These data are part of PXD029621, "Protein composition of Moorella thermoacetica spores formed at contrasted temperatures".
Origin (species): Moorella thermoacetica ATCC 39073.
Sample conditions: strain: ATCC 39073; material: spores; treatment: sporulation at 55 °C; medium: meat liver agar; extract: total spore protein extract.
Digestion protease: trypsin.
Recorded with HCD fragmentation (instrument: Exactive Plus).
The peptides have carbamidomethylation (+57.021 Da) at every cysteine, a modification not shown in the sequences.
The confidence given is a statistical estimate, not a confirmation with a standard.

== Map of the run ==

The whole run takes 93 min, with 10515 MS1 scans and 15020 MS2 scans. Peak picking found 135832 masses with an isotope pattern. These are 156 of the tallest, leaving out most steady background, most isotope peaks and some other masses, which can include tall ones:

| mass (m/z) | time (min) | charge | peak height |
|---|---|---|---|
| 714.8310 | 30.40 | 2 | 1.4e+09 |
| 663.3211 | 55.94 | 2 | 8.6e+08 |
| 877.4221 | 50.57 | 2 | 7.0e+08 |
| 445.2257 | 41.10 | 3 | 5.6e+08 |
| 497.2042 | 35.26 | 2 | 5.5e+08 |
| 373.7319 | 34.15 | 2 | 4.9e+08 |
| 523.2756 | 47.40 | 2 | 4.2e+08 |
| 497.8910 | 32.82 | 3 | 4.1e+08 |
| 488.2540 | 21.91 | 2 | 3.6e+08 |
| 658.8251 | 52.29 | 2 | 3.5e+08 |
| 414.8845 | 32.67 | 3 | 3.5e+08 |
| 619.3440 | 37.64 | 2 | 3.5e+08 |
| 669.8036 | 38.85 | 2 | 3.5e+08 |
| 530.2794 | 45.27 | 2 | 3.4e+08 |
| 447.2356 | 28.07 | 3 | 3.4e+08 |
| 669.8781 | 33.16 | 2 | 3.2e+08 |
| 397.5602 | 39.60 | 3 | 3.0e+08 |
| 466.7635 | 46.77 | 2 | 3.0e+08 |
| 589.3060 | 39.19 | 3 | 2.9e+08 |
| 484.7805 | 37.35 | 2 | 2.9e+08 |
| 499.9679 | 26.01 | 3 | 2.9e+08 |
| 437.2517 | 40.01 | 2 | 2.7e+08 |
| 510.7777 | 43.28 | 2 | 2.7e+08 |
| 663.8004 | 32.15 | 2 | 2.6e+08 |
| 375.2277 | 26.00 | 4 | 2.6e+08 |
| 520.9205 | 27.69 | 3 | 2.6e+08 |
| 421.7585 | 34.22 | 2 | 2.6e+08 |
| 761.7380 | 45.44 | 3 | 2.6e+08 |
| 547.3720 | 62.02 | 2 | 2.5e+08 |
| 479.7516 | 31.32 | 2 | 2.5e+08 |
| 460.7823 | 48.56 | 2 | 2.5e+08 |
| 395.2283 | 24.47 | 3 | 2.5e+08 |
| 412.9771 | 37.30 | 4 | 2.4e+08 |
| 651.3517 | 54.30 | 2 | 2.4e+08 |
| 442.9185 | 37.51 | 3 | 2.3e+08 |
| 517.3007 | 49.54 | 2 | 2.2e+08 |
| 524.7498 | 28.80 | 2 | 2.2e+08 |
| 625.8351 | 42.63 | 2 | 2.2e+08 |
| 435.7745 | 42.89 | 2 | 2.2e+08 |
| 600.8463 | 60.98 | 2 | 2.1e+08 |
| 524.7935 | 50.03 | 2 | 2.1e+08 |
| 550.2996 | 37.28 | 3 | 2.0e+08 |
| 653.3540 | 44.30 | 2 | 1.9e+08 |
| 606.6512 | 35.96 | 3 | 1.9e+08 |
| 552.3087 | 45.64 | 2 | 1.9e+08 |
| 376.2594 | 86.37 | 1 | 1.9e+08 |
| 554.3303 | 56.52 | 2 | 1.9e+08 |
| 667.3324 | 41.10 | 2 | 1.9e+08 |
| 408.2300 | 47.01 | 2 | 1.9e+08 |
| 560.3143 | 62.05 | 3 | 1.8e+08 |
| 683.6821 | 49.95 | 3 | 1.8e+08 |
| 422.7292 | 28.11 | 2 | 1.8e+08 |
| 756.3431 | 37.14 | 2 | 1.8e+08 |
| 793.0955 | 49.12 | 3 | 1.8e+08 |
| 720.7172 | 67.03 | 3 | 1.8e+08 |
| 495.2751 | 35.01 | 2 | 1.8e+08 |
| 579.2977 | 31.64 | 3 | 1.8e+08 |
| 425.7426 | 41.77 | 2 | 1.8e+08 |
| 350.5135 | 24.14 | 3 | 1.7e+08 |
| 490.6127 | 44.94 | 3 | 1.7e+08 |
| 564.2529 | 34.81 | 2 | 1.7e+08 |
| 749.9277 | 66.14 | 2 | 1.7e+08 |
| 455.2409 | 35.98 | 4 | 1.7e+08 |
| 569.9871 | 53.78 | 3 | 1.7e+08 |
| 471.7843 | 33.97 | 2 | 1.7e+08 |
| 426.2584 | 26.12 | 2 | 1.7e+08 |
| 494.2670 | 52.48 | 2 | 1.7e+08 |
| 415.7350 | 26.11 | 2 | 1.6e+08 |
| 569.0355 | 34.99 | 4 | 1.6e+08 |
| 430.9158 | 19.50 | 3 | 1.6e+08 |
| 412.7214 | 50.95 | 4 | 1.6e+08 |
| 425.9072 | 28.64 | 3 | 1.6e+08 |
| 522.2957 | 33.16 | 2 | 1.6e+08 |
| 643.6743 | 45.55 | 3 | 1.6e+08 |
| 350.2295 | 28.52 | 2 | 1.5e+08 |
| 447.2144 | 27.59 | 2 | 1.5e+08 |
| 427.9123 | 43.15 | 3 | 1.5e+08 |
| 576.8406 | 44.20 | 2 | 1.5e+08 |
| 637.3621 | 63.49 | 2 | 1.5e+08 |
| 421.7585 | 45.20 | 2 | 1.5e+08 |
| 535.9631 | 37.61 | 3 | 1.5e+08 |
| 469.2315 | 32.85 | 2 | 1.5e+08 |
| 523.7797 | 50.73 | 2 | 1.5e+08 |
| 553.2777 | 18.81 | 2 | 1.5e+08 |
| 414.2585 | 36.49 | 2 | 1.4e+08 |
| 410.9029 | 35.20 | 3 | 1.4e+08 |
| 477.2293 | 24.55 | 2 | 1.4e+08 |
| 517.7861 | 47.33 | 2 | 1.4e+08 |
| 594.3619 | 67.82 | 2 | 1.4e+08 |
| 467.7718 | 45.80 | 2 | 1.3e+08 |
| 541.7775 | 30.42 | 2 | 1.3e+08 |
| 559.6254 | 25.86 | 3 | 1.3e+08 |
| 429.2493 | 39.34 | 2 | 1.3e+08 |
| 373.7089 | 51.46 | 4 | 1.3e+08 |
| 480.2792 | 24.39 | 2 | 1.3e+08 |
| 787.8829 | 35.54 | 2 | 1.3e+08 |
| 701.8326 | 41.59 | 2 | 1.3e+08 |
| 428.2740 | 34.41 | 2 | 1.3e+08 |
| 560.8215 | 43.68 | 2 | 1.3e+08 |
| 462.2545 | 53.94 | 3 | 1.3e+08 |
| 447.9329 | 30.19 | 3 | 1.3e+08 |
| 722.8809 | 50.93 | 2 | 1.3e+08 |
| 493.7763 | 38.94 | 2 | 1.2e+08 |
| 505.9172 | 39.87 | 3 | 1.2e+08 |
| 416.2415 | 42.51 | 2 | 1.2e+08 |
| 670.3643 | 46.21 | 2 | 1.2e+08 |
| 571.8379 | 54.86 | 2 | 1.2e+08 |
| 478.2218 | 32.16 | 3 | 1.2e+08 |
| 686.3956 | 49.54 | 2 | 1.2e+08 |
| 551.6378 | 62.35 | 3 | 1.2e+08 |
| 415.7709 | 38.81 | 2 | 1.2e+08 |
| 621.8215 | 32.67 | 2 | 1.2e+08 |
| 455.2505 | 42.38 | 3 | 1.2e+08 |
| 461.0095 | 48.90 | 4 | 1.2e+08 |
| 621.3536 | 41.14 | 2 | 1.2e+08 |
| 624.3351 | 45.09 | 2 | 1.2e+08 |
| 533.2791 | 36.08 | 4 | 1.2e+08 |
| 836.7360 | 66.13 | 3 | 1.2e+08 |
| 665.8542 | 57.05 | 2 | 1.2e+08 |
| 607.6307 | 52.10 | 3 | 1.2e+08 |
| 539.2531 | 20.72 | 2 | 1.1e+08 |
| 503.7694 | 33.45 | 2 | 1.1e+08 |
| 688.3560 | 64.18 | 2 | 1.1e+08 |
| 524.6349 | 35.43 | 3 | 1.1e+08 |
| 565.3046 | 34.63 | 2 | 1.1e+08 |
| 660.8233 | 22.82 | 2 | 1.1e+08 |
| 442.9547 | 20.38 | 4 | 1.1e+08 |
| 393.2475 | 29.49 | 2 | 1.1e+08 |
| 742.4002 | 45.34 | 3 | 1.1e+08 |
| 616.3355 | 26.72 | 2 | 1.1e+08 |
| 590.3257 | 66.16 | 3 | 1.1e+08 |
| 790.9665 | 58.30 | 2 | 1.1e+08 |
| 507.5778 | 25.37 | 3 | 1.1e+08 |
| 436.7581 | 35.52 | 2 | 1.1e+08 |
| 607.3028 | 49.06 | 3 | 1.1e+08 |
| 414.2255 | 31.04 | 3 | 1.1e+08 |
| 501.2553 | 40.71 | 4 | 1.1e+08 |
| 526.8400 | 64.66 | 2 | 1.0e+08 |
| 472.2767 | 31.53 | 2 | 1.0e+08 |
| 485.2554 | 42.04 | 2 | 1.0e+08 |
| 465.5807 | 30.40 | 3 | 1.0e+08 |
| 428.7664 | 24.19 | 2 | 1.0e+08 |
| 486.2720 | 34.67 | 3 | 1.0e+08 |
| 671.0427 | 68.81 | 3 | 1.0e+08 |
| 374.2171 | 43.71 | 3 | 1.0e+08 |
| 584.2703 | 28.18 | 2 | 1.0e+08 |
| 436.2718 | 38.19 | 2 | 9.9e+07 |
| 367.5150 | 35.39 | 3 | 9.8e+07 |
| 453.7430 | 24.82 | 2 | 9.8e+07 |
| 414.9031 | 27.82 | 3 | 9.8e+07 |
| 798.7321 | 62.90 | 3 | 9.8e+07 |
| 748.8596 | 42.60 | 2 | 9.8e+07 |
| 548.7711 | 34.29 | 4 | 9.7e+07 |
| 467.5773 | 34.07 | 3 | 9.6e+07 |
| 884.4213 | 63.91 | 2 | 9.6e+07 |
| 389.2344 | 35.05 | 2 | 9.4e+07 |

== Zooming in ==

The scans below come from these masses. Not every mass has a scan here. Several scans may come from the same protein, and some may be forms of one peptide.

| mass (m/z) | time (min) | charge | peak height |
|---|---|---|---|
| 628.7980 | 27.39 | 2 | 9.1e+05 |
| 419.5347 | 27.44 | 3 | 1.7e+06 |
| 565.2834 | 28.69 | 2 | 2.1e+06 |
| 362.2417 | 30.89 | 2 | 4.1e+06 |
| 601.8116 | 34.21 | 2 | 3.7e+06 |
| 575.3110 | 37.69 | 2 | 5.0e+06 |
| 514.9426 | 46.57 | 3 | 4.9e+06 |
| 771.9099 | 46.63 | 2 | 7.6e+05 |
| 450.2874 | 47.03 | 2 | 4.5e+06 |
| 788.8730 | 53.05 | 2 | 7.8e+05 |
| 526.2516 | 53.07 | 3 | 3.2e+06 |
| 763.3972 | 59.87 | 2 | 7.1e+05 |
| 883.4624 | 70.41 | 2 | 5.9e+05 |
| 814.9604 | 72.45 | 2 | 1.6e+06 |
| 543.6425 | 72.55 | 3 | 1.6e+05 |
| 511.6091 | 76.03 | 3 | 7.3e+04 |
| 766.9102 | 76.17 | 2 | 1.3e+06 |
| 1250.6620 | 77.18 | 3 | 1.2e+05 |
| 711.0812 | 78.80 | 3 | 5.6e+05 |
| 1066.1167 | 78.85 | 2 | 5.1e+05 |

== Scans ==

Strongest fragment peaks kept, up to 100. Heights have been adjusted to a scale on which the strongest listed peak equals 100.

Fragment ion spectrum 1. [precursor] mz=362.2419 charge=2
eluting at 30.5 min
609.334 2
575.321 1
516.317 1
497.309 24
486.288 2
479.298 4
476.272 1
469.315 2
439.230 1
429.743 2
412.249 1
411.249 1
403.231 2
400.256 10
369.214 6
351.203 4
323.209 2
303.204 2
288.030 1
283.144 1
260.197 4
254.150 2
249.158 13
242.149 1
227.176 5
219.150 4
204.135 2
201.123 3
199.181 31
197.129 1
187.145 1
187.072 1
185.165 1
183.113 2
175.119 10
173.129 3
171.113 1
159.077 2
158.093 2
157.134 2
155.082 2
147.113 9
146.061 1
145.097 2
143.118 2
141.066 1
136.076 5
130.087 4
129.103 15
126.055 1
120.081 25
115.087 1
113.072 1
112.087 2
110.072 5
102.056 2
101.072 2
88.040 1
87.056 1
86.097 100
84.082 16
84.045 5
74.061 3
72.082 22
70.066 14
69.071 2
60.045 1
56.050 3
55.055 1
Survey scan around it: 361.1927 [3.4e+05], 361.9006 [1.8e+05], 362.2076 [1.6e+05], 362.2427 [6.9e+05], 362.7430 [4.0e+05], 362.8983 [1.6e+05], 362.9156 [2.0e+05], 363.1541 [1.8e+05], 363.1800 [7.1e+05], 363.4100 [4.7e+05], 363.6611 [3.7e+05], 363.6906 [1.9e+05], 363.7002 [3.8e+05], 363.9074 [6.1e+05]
Interpreted peaks: 70.066 is immonium P, 72.082 is immonium V, 84.082 is immonium K-NH3, 86.097 is immonium L/I, 129.103 is y1-H2O, 130.087 is y1-NH3, 147.113 is y1, 155.082 is internal PG, 199.181 is a2, 227.176 is b2, 249.158 is y5^2, 254.150 is internal PGV, 303.204 is y3, 351.203 is internal PPGV, 400.256 is y4, 497.309 is y5
Sequences that fit: {"LLPPGVK": "90%"}
Source protein: UDP-N-acetylmuramoylalanine--D-glutamate ligase (murD, Q2RK81)

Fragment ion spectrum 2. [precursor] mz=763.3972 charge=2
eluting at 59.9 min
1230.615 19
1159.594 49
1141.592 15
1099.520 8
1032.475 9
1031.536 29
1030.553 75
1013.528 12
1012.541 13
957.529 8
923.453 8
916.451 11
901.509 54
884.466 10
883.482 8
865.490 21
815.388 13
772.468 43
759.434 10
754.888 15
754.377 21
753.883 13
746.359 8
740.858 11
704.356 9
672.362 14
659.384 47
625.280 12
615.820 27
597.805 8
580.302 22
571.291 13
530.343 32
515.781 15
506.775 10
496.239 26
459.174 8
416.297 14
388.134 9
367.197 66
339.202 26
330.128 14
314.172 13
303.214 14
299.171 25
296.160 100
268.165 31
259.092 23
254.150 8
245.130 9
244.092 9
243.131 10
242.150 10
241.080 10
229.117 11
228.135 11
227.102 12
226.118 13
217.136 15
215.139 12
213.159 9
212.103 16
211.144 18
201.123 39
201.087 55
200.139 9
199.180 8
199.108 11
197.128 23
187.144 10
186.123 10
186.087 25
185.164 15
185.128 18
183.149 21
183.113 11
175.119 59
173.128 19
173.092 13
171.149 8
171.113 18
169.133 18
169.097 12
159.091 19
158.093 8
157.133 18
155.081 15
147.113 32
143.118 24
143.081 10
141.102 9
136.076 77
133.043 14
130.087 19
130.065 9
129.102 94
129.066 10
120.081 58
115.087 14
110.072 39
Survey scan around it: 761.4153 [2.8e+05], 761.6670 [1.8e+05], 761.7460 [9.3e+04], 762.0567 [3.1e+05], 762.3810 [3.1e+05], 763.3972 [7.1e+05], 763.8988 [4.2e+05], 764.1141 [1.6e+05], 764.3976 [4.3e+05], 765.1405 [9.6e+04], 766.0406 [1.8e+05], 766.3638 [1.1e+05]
Interpreted peaks: 129.102 is y1-H2O, 130.087 is y1-NH3, 147.113 is y1, 155.081 is a2, 157.133 is internal AL-CO, 173.092 is internal AE-CO, 185.128 is internal AL, 200.139 is internal NL-CO, 201.087 is internal AE, 228.135 is internal NL, 241.080 is internal EE-H2O, 244.092 is internal EN, 259.092 is internal EE, 268.165 is a3, 296.160 is b3, 303.214 is y2, 314.172 is internal LAE, 330.128 is internal AEE, 339.202 is a4, 367.197 is b4, 388.134 is internal EEE, 416.297 is y3, 459.174 is internal AEEE, 496.239 is b5, 506.775 is y8-H2O^2, 515.781 is y8^2, 530.343 is y4, 571.291 is y9-H2O^2, 580.302 is y9^2, 615.820 is y10^2, 625.280 is b6, 659.384 is y5, 672.362 is y11^2, 754.888 is p-NH3^2, 772.468 is y6, 901.509 is y7, 1012.541 is y8-H2O, 1013.528 is y8-NH3, 1030.553 is y8, 1141.592 is y9-H2O, 1159.594 is y9
Sequences that fit: {"[-17.0265]-QALAEEELENLRK": "99%"}
Source protein: UDP-N-acetylmuramoylalanine--D-glutamate ligase (murD, Q2RK81)

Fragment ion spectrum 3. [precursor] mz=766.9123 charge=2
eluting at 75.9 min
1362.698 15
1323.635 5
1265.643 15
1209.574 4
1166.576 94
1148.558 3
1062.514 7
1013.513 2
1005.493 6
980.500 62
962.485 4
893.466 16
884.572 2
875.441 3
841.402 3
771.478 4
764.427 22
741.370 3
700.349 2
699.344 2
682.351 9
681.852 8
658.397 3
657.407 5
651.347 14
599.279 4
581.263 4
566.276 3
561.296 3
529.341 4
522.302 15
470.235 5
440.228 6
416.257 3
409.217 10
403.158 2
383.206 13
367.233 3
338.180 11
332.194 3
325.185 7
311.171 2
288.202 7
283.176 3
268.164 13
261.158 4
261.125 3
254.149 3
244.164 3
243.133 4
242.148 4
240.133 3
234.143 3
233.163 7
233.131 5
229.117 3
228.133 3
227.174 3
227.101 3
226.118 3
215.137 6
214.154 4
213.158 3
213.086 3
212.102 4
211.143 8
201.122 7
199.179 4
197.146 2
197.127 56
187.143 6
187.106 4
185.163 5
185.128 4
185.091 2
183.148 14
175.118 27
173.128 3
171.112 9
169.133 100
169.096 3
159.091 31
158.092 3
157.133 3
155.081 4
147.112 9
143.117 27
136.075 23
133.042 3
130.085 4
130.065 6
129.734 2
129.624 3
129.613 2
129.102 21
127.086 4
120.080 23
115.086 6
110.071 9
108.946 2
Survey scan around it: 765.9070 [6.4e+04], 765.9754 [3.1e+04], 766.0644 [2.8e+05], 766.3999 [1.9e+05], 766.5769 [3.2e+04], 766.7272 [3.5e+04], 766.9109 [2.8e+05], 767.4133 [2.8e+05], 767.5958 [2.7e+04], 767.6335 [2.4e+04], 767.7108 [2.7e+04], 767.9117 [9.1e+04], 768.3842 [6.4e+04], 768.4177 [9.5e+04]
Interpreted peaks: 136.075 is immonium Y, 143.117 is a2, 157.133 is internal LA-CO, 158.092 is y1-NH3, 159.091 is immonium W, 169.133 is internal PV-CO, 171.112 is b2, 175.118 is y1, 183.148 is internal IP-CO, 185.128 is internal LA, 197.127 is internal PV, 211.143 is internal IP, 215.137 is internal EL-CO, 243.133 is internal EL, 268.164 is b3, 338.180 is y2, 367.233 is b4, 383.206 is internal PVW, 403.158 is internal WSE, 409.217 is y3, 470.235 is internal PVWS, 522.302 is y4, 599.279 is internal PVWSE, 651.347 is y5, 681.852 is y11^2, 682.351 is y11^2 isotope, 764.427 is y6, 893.466 is y7, 962.485 is y8-H2O, 980.500 is y8, 1148.558 is y9-H2O, 1166.576 is y9, 1265.643 is y10, 1362.698 is y11
Sequences that fit: {"GIPVWSELELAYR": "99%"}
Source protein: UDP-N-acetylmuramoylalanine--D-glutamate ligase (murD, Q2RK81)

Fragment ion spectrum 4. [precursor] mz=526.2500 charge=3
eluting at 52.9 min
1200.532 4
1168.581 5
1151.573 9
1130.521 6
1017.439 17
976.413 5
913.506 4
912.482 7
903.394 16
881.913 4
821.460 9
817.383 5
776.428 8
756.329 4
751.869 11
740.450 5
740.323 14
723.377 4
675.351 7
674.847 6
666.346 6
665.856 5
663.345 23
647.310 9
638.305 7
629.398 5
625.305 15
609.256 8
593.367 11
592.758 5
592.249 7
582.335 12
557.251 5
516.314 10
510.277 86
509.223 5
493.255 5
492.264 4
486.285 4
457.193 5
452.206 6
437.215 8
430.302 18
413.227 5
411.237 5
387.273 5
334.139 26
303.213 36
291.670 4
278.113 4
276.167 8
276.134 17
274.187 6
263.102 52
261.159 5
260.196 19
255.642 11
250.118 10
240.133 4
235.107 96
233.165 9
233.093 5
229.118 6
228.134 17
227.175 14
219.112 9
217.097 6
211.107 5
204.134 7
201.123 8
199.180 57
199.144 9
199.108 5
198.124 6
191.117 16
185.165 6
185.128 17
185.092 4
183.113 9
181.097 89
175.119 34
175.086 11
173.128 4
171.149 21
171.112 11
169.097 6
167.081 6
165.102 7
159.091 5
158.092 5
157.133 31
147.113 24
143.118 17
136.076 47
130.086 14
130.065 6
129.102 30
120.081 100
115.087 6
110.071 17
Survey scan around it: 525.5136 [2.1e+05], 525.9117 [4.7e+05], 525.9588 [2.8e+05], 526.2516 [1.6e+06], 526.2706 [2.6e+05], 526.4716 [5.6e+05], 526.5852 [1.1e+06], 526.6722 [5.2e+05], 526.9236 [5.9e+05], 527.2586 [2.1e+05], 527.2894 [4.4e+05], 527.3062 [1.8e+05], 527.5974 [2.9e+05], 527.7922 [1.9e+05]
Interpreted peaks: 110.071 is immonium H, 120.081 is immonium F, 136.076 is immonium Y, 157.133 is internal AI-CO, 158.092 is y1-NH3, 175.119 is y1, 185.128 is internal AI, 191.117 is internal FA-CO, 199.180 is internal IL-CO, 219.112 is internal FA, 227.175 is internal IL, 228.134 is internal LN, 235.107 is a2, 250.118 is internal NY-CO, 255.642 is y4^2, 263.102 is b2, 276.167 is y2, 278.113 is internal NY, 334.139 is b3, 413.227 is y3, 452.206 is y7^2, 492.264 is y4-H2O, 493.255 is y4-NH3, 509.223 is y8^2, 510.277 is y4, 557.251 is y9-NH3^2, 625.305 is y5, 740.323 is y6, 903.394 is y7, 1017.439 is y8, 1130.521 is y9
Sequences that fit: {"DFAILNYDDPHTR": "99%"}
Source protein: UDP-N-acetylmuramoylalanine--D-glutamate ligase (murD, Q2RK81)

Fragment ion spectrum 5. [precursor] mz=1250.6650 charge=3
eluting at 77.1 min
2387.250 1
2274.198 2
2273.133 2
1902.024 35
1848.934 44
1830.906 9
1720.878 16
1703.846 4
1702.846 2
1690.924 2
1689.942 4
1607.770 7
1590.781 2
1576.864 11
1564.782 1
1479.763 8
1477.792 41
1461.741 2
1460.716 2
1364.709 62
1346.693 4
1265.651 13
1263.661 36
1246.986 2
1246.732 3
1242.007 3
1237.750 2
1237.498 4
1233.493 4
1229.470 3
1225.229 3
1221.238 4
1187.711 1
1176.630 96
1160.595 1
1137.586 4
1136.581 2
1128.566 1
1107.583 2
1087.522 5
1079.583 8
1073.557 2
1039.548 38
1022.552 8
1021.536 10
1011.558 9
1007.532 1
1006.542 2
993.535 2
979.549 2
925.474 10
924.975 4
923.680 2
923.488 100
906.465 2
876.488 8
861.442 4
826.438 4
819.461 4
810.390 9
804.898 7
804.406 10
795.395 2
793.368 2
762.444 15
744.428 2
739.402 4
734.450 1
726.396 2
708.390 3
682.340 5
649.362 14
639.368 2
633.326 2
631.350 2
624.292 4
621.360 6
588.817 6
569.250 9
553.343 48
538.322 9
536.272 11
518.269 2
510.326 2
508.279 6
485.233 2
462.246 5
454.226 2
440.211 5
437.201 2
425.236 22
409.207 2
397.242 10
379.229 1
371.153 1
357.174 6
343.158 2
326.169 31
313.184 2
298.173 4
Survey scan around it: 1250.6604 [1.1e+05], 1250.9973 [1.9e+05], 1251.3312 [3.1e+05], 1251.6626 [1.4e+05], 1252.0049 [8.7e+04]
Interpreted peaks: 326.169 is internal PEV, 343.158 is internal EVN, 357.174 is internal NEL, 371.153 is internal PSGE, 379.229 is internal PPLA, 425.236 is internal PDLV, 440.211 is internal PEVN, 454.226 is internal LQPD, 462.246 is y9^2, 485.233 is internal NELQ, 518.269 is b5-H2O, 536.272 is b5, 538.322 is internal PDLVI, 553.343 is y5, 569.250 is internal PEVNE, 588.817 is y12^2, 631.350 is b6-H2O, 633.326 is b12^2, 639.368 is internal PDLVIT, 649.362 is b6, 682.340 is internal PEVNEL, 734.450 is a7, 739.402 is y7, 744.428 is b7-H2O, 762.444 is b7, 795.395 is b15-H2O^2, 804.406 is b15^2, 819.461 is b8, 826.438 is y8, 876.488 is b9, 906.465 is y9-NH3, 923.488 is y9, 924.975 is b17^2, 1006.542 is y20-H2O^2, 1011.558 is a10, 1021.536 is b10-H2O, 1022.552 is y10, 1039.548 is b10, 1079.583 is y11, 1128.566 is b21-NH3^2, 1176.630 is y12, 1263.661 is y13, 1265.651 is b12, 1346.693 is b13-H2O, 1364.709 is b13, 1461.741 is b14-NH3, 1477.792 is y15, 1576.864 is y16, 1590.781 is b15-NH3, 1689.942 is y17, 1702.846 is b16-H2O, 1703.846 is b16-NH3, 1720.878 is b16, 1830.906 is b17-H2O, 1848.934 is b17, 1902.024 is y19
Sequences that fit: {"EGVHLILGGYPEVNELQPDLVITSPGVPSGEPPLAR": "99%"}
Source protein: UDP-N-acetylmuramoylalanine--D-glutamate ligase (murD, Q2RK81)

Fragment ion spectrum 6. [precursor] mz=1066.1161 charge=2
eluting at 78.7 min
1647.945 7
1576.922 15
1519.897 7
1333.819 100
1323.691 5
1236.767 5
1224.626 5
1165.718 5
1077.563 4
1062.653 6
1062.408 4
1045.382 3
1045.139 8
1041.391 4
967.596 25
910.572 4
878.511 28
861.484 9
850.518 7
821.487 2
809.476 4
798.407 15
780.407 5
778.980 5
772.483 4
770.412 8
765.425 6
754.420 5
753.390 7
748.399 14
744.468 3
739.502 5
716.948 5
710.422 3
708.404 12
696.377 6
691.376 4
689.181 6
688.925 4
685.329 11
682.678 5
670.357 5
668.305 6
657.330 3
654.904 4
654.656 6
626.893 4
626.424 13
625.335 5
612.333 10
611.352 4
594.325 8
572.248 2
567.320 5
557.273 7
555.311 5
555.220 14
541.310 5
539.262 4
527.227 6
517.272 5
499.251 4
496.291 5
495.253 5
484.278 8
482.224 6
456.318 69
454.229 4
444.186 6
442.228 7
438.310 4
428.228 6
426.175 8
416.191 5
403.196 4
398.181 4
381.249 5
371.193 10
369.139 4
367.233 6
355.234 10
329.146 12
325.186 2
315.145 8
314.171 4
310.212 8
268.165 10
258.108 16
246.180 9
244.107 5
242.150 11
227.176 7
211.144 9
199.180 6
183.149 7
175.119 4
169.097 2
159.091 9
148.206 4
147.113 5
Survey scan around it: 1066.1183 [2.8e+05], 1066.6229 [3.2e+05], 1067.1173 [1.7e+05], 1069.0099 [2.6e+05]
Interpreted peaks: 147.113 is y1, 159.091 is immonium W, 169.097 is internal PA, 183.149 is internal IP-CO, 199.180 is a2, 211.144 is internal IP, 227.176 is b2, 242.150 is internal LQ, 244.107 is internal GW, 246.180 is y2, 258.108 is internal QE, 268.165 is internal PAV, 310.212 is internal PLV, 315.145 is internal AGW, 329.146 is internal QEA, 355.234 is b3, 367.233 is internal PAVV, 371.193 is internal LQE, 381.249 is internal IGIP, 438.310 is y4-H2O, 442.228 is internal LQEA, 444.186 is internal EAGW, 456.318 is y4, 484.278 is b4, 555.311 is b5, 594.325 is b6-H2O, 612.333 is b6, 626.424 is y6, 739.502 is y7, 780.407 is b7-H2O, 798.407 is b7, 910.572 is y9, 967.596 is y10, 1165.718 is y12, 1236.767 is y13, 1333.819 is y14, 1519.897 is y15, 1576.922 is y16, 1647.945 is y17
Sequences that fit: {"ILQEAGWPAVVGGNIGIPLVK": "99%"}
Source protein: UDP-N-acetylmuramoylalanine--D-glutamate ligase (murD, Q2RK81)

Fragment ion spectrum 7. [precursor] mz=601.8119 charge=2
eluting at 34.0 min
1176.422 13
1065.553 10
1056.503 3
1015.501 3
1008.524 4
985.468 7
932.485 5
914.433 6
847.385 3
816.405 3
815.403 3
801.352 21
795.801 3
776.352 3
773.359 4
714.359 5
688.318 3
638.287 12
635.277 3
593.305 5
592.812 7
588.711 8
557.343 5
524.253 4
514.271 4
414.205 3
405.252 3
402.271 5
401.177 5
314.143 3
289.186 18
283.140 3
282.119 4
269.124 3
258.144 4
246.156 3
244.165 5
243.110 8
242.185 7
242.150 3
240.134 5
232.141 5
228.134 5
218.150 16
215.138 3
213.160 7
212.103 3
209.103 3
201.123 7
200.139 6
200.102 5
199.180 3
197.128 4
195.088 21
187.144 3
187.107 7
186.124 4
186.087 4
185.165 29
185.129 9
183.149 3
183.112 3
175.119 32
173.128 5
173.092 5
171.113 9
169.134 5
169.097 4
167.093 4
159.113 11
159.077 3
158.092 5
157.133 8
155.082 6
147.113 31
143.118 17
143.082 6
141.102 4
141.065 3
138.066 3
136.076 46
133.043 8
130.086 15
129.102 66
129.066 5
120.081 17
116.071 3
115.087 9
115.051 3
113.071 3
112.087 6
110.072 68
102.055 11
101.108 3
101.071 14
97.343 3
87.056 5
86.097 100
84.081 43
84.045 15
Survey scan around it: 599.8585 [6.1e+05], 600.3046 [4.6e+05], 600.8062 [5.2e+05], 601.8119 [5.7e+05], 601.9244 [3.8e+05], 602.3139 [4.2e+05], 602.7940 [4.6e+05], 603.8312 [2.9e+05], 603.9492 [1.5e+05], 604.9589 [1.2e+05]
Interpreted peaks: 84.045 is immonium E-H2O, 84.081 is immonium K-NH3, 86.097 is immonium L/I, 87.056 is immonium N, 101.108 is immonium K, 102.055 is immonium E, 110.072 is immonium H, 115.087 is internal AA-CO, 129.102 is y1-H2O, 130.086 is y1-NH3, 136.076 is immonium Y, 143.082 is internal AA, 147.113 is y1, 157.133 is internal IA-CO, 167.093 is a2, 185.129 is internal IA, 195.088 is b2, 200.139 is y2-H2O, 201.123 is y2-NH3, 218.150 is y2, 240.134 is internal GSL-H2O, 258.144 is internal GSL, 282.119 is b3, 289.186 is y3, 401.177 is b7^2, 402.271 is y4, 524.253 is b5, 592.812 is p-H2O^2, 593.305 is p-NH3^2, 638.287 is b6, 773.359 is a7, 801.352 is b7, 914.433 is b8, 985.468 is b9, 1008.524 is y9, 1056.503 is b10, 1065.553 is y10
Sequences that fit: {"HGSLENYIAAK": "99%"}
Source protein: UDP-N-acetylmuramoylalanine--D-glutamate ligase (murD, Q2RK81)

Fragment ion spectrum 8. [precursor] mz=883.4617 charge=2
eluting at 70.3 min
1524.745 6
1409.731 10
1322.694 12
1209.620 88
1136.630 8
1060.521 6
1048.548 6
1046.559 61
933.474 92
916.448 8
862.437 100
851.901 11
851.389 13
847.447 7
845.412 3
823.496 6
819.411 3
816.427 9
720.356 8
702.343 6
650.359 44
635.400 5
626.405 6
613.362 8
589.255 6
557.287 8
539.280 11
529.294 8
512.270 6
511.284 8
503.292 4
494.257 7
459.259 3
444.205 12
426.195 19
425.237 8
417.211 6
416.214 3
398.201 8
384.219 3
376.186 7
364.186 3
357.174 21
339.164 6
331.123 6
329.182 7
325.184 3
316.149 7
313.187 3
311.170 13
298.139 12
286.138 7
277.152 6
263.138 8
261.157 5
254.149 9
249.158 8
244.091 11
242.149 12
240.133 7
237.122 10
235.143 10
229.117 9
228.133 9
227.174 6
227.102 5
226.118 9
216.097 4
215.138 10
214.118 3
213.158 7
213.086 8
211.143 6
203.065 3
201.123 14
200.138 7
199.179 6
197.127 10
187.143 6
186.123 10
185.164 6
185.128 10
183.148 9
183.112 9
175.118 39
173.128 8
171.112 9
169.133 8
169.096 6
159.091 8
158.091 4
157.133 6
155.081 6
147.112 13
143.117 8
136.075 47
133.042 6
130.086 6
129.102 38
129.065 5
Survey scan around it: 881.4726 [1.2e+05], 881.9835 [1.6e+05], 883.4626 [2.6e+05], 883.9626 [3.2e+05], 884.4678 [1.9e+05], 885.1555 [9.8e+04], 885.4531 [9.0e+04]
Interpreted peaks: 129.065 is b2, 136.075 is immonium Y, 143.117 is internal GI-CO, 157.133 is internal LA-CO, 158.091 is y1-NH3, 169.096 is internal AP, 171.112 is internal GI, 173.128 is internal SI-CO, 175.118 is y1, 183.112 is internal SI-H2O, 185.128 is internal LA, 201.123 is internal SI, 203.065 is internal DS, 213.086 is internal PD, 229.117 is internal ID, 242.149 is b3, 249.158 is internal IY-CO, 277.152 is internal IY, 286.138 is internal GID, 298.139 is internal IDS-H2O, 316.149 is internal IDS, 329.182 is a4, 339.164 is b4-H2O, 357.174 is b4, 364.186 is internal SIY, 416.214 is a5, 426.195 is b5-H2O, 444.205 is b5, 503.292 is y5, 529.294 is a6, 539.280 is b6-H2O, 557.287 is b6, 589.255 is internal PDFASA, 650.359 is y6, 702.343 is b7-H2O, 720.356 is b7, 845.412 is y8-NH3, 862.437 is y8, 916.448 is y9-NH3, 933.474 is y9, 1046.559 is y10, 1209.620 is y11, 1322.694 is y12, 1409.731 is y13, 1524.745 is y14
Sequences that fit: {"AGIDSIYLAPDFASAVR": "99%"}
Source protein: UDP-N-acetylmuramoylalanine--D-glutamate ligase (murD, Q2RK81)

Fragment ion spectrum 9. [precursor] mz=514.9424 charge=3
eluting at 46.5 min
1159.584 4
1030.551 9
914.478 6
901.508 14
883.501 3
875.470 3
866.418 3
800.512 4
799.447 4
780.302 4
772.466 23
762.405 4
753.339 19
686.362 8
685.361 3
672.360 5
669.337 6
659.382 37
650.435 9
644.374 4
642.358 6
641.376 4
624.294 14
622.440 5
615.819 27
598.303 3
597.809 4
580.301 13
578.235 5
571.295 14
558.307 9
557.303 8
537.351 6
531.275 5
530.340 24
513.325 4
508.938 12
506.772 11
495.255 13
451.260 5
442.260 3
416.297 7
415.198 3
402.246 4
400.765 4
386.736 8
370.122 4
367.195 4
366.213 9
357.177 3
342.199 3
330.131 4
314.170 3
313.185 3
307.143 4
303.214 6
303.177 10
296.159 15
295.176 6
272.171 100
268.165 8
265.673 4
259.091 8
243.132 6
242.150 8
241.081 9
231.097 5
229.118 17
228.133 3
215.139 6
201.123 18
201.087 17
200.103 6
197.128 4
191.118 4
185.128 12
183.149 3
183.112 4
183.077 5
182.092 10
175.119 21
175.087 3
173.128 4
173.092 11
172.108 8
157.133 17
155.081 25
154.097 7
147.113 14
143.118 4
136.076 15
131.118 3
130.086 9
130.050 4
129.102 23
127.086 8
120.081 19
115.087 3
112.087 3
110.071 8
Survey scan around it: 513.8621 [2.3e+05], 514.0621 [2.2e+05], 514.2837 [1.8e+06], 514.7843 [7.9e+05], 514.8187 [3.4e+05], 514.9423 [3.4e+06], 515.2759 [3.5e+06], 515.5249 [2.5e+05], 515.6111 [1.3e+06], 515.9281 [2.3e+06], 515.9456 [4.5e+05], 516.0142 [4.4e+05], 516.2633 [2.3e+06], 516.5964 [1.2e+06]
Relative to scan 2, this peptide measures about 17.03 Da heavier. Shared peaks include scan 2's y5, y6, y7, y8, y9, y9^2, y10^2 and y11^2. Moved by the same mass: scan 2's b3 to 313.185.
Interpreted peaks: 112.087 is immonium R-NH3, 129.102 is y1-H2O, 130.086 is y1-NH3, 147.113 is y1, 157.133 is internal AL-CO, 172.108 is a2, 173.092 is internal AE-CO, 182.092 is b2-H2O, 183.077 is b2-NH3, 185.128 is internal AL, 200.103 is b2, 201.087 is internal AE, 215.139 is internal EL-CO, 228.133 is internal NL, 231.097 is internal EE-CO, 241.081 is internal EE-H2O, 243.132 is internal EL, 259.091 is internal EE, 265.673 is y4^2, 295.176 is b3-H2O, 296.159 is b3-NH3, 303.214 is y2, 313.185 is b3, 314.170 is internal LAE, 330.131 is internal AEE, 357.177 is internal LEN, 366.213 is b4-H2O, 367.195 is b4-NH3, 386.736 is y6^2, 416.297 is y3, 451.260 is y7^2, 495.255 is b5-H2O, 506.772 is y8-H2O^2, 508.938 is p-H2O^3, 530.340 is y4, 571.295 is y9-H2O^2, 580.301 is y9^2, 615.819 is y10^2, 624.294 is b6-H2O, 641.376 is y5-H2O, 642.358 is y5-NH3, 659.382 is y5, 672.360 is y11^2, 753.339 is b7-H2O, 772.466 is y6, 866.418 is b8-H2O, 883.501 is y7-H2O, 901.508 is y7, 1030.551 is y8, 1159.584 is y9
Sequences that fit: {"QALAEEELENLRK": "99%"}
Source protein: UDP-N-acetylmuramoylalanine--D-glutamate ligase (murD, Q2RK81)

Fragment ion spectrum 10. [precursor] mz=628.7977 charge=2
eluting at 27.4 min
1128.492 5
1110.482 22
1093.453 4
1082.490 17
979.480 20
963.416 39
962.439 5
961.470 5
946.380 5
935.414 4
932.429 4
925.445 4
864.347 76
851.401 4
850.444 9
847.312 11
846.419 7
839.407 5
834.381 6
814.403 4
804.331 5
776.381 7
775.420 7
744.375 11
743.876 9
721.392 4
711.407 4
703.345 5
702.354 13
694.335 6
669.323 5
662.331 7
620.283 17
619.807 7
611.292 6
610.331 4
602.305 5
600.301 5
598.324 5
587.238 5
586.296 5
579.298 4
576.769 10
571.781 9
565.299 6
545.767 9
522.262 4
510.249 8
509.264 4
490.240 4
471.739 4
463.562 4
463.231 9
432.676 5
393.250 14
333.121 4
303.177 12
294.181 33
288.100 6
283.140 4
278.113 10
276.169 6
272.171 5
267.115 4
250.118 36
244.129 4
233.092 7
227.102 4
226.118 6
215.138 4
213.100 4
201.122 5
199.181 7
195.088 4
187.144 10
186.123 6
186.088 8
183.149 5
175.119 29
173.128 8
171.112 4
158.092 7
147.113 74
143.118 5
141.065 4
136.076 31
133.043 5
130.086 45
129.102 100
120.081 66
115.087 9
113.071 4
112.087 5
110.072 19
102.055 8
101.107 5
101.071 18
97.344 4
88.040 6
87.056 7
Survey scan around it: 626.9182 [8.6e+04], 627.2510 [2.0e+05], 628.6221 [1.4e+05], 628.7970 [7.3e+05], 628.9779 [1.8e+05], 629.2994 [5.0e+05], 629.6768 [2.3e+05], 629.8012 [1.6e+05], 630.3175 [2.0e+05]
Interpreted peaks: 87.056 is a1, 88.040 is immonium D, 101.107 is immonium K, 102.055 is immonium E, 112.087 is immonium R-NH3, 120.081 is immonium F, 129.102 is y1-H2O, 130.086 is y1-NH3, 136.076 is immonium Y, 147.113 is y1, 250.118 is a2, 276.169 is y2-H2O, 278.113 is b2, 294.181 is y2, 393.250 is y3, 432.676 is b7^2, 490.240 is y8^2, 565.299 is y5, 571.781 is y9^2, 620.283 is p-NH3^2, 721.392 is y6, 850.444 is y7, 864.347 is b7, 935.414 is a8, 946.380 is b8-NH3, 961.470 is y8-H2O, 963.416 is b8, 979.480 is y8, 1082.490 is a9, 1093.453 is b9-NH3, 1110.482 is b9
Sequences that fit: {"NYEERGDVFK": "99%"}
Source protein: UDP-N-acetylmuramoylalanine--D-glutamate ligase (murD, Q2RK81)

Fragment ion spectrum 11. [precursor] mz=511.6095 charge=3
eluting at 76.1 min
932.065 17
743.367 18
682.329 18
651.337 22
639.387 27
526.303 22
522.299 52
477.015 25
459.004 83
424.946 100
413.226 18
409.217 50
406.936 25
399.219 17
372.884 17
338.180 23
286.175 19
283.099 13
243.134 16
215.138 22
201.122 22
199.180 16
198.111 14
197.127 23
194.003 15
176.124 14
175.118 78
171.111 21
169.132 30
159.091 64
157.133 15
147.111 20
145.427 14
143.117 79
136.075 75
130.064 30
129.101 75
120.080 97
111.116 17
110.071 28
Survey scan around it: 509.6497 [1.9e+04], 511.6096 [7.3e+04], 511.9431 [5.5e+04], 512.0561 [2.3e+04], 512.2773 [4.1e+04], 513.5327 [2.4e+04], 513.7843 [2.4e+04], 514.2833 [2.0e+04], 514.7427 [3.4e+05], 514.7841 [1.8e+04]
The same neutral mass as scan 3, at another charge and at about the same time. Shared peaks include that scan's b2, y1, y2, y3, y4 and y5.
Interpreted peaks: 136.075 is immonium Y, 143.117 is a2, 159.091 is immonium W, 171.111 is b2, 175.118 is y1, 338.180 is y2, 409.217 is y3, 522.299 is y4, 651.337 is y5
Sequences that fit: {"GIPVWSELELAYR": "99%"}
Source protein: UDP-N-acetylmuramoylalanine--D-glutamate ligase (murD, Q2RK81)

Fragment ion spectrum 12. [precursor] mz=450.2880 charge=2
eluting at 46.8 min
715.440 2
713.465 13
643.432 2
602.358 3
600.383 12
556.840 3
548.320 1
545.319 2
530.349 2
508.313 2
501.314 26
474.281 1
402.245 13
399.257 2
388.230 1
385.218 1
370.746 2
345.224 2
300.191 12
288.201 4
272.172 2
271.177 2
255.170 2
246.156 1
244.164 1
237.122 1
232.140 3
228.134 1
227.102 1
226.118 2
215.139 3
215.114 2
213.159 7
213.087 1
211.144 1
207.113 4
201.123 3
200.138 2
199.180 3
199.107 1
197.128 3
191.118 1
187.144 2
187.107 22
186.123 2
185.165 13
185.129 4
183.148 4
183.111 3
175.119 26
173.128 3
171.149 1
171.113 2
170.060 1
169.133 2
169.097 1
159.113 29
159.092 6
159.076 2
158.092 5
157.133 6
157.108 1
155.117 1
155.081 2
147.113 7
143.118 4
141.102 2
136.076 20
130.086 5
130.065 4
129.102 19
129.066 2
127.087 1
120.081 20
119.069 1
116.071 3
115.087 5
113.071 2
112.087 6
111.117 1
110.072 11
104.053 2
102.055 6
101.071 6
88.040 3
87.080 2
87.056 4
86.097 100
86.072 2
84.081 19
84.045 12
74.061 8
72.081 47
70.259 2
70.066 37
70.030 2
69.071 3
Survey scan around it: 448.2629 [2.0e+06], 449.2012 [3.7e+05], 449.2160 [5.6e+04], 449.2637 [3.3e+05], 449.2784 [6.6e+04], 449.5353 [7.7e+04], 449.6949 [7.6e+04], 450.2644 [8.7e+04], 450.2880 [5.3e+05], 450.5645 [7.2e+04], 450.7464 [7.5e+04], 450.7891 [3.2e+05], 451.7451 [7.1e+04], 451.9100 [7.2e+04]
Interpreted peaks: 72.081 is immonium V, 86.097 is immonium L/I, 112.087 is immonium R-NH3, 143.118 is internal GL-CO, 157.108 is y1-H2O, 158.092 is y1-NH3, 159.113 is a2, 169.097 is b2-H2O, 171.113 is internal GL, 175.119 is y1, 185.165 is internal VL-CO, 187.107 is b2, 213.159 is internal VL, 215.114 is y2-NH3, 228.134 is internal GLG, 232.140 is y2, 300.191 is b3, 345.224 is y3, 385.218 is y4-NH3, 399.257 is b4, 402.245 is y4, 501.314 is y5, 600.383 is y6, 713.465 is y7
Sequences that fit: {"SVLVVGLGR": "99%"}
Source protein: UDP-N-acetylmuramoylalanine--D-glutamate ligase (murD, Q2RK81)

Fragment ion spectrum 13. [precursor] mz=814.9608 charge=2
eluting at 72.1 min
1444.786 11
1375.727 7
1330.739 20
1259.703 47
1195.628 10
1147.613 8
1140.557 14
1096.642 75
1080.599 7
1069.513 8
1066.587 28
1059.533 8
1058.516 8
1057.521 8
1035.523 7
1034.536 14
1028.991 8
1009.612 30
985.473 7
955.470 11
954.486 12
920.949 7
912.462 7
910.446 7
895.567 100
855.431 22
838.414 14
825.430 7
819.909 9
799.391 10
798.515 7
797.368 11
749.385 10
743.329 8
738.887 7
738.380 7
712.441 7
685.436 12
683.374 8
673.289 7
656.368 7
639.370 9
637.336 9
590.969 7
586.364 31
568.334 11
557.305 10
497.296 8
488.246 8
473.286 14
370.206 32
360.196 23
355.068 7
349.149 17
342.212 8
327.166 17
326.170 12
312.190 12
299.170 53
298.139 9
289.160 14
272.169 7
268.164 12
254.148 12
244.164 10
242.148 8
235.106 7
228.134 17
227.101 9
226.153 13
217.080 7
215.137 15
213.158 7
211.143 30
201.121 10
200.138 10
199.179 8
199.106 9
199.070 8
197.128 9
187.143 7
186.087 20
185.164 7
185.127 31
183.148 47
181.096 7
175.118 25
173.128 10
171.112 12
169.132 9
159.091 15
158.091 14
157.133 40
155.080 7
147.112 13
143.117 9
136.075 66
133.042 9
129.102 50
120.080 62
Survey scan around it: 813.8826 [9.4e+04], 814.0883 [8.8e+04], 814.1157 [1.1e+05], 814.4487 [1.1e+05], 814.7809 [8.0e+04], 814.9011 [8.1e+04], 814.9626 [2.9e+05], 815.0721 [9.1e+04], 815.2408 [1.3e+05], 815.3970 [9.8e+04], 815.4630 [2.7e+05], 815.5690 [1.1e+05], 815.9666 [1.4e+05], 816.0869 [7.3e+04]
Interpreted peaks: 136.075 is immonium Y, 157.133 is a2, 158.091 is y1-NH3, 175.118 is y1, 183.148 is internal PL-CO, 185.127 is b2, 185.164 is internal LV-CO, 186.087 is internal NA, 200.138 is internal IN-CO, 211.143 is internal PL, 213.158 is internal LV, 228.134 is internal IN, 235.106 is internal AY, 242.148 is internal IAG, 289.160 is y3, 299.170 is b3, 342.212 is a4, 349.149 is internal NAY, 360.196 is y4, 370.206 is b4, 473.286 is y5, 586.364 is y6, 685.436 is y7, 798.515 is y8, 895.567 is y9, 1009.612 is y10, 1096.642 is y11, 1259.703 is y12, 1330.739 is y13, 1444.786 is y14
Sequences that fit: {"AINAYSNPLVLIAGGR": "99%"}
Source protein: UDP-N-acetylmuramoylalanine--D-glutamate ligase (murD, Q2RK81)

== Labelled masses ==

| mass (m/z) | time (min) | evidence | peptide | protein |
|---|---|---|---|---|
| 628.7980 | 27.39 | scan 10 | NYEERGDVFK | murD |
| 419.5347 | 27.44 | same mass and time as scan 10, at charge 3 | NYEERGDVFK | murD |
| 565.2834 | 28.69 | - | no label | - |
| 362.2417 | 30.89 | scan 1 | LLPPGVK | murD |
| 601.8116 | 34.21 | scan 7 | HGSLENYIAAK | murD |
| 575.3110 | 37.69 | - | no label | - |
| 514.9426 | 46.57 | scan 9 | QALAEEELENLRK | murD |
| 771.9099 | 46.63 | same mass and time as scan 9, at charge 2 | QALAEEELENLRK | murD |
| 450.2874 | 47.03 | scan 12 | SVLVVGLGR | murD |
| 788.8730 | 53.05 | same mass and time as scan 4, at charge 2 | DFAILNYDDPHTR | murD |
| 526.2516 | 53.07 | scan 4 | DFAILNYDDPHTR | murD |
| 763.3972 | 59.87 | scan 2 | [-17.0265]-QALAEEELENLRK | murD |
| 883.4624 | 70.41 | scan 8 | AGIDSIYLAPDFASAVR | murD |
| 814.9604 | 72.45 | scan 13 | AINAYSNPLVLIAGGR | murD |
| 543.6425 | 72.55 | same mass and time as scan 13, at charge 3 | AINAYSNPLVLIAGGR | murD |
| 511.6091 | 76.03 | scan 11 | GIPVWSELELAYR | murD |
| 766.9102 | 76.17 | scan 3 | GIPVWSELELAYR | murD |
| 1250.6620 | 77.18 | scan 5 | EGVHLILGGYPEVNELQPDLVITSPGVPSGEPPLAR | murD |
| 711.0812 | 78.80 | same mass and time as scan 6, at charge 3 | ILQEAGWPAVVGGNIGIPLVK | murD |
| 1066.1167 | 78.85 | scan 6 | ILQEAGWPAVVGGNIGIPLVK | murD |

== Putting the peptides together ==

- Scans 1, 2, 3, 4, 5, 6, 7, 8, 9, 10, 11, 12 and 13: 11 peptides of UDP-N-acetylmuramoylalanine--D-glutamate ligase (murD, Q2RK81). These scans cover residues 7-15, 37-85, 90-109, 129-149, 193-203, 214-226, 342-357, 394-410 and 436-445 of its 455 residues.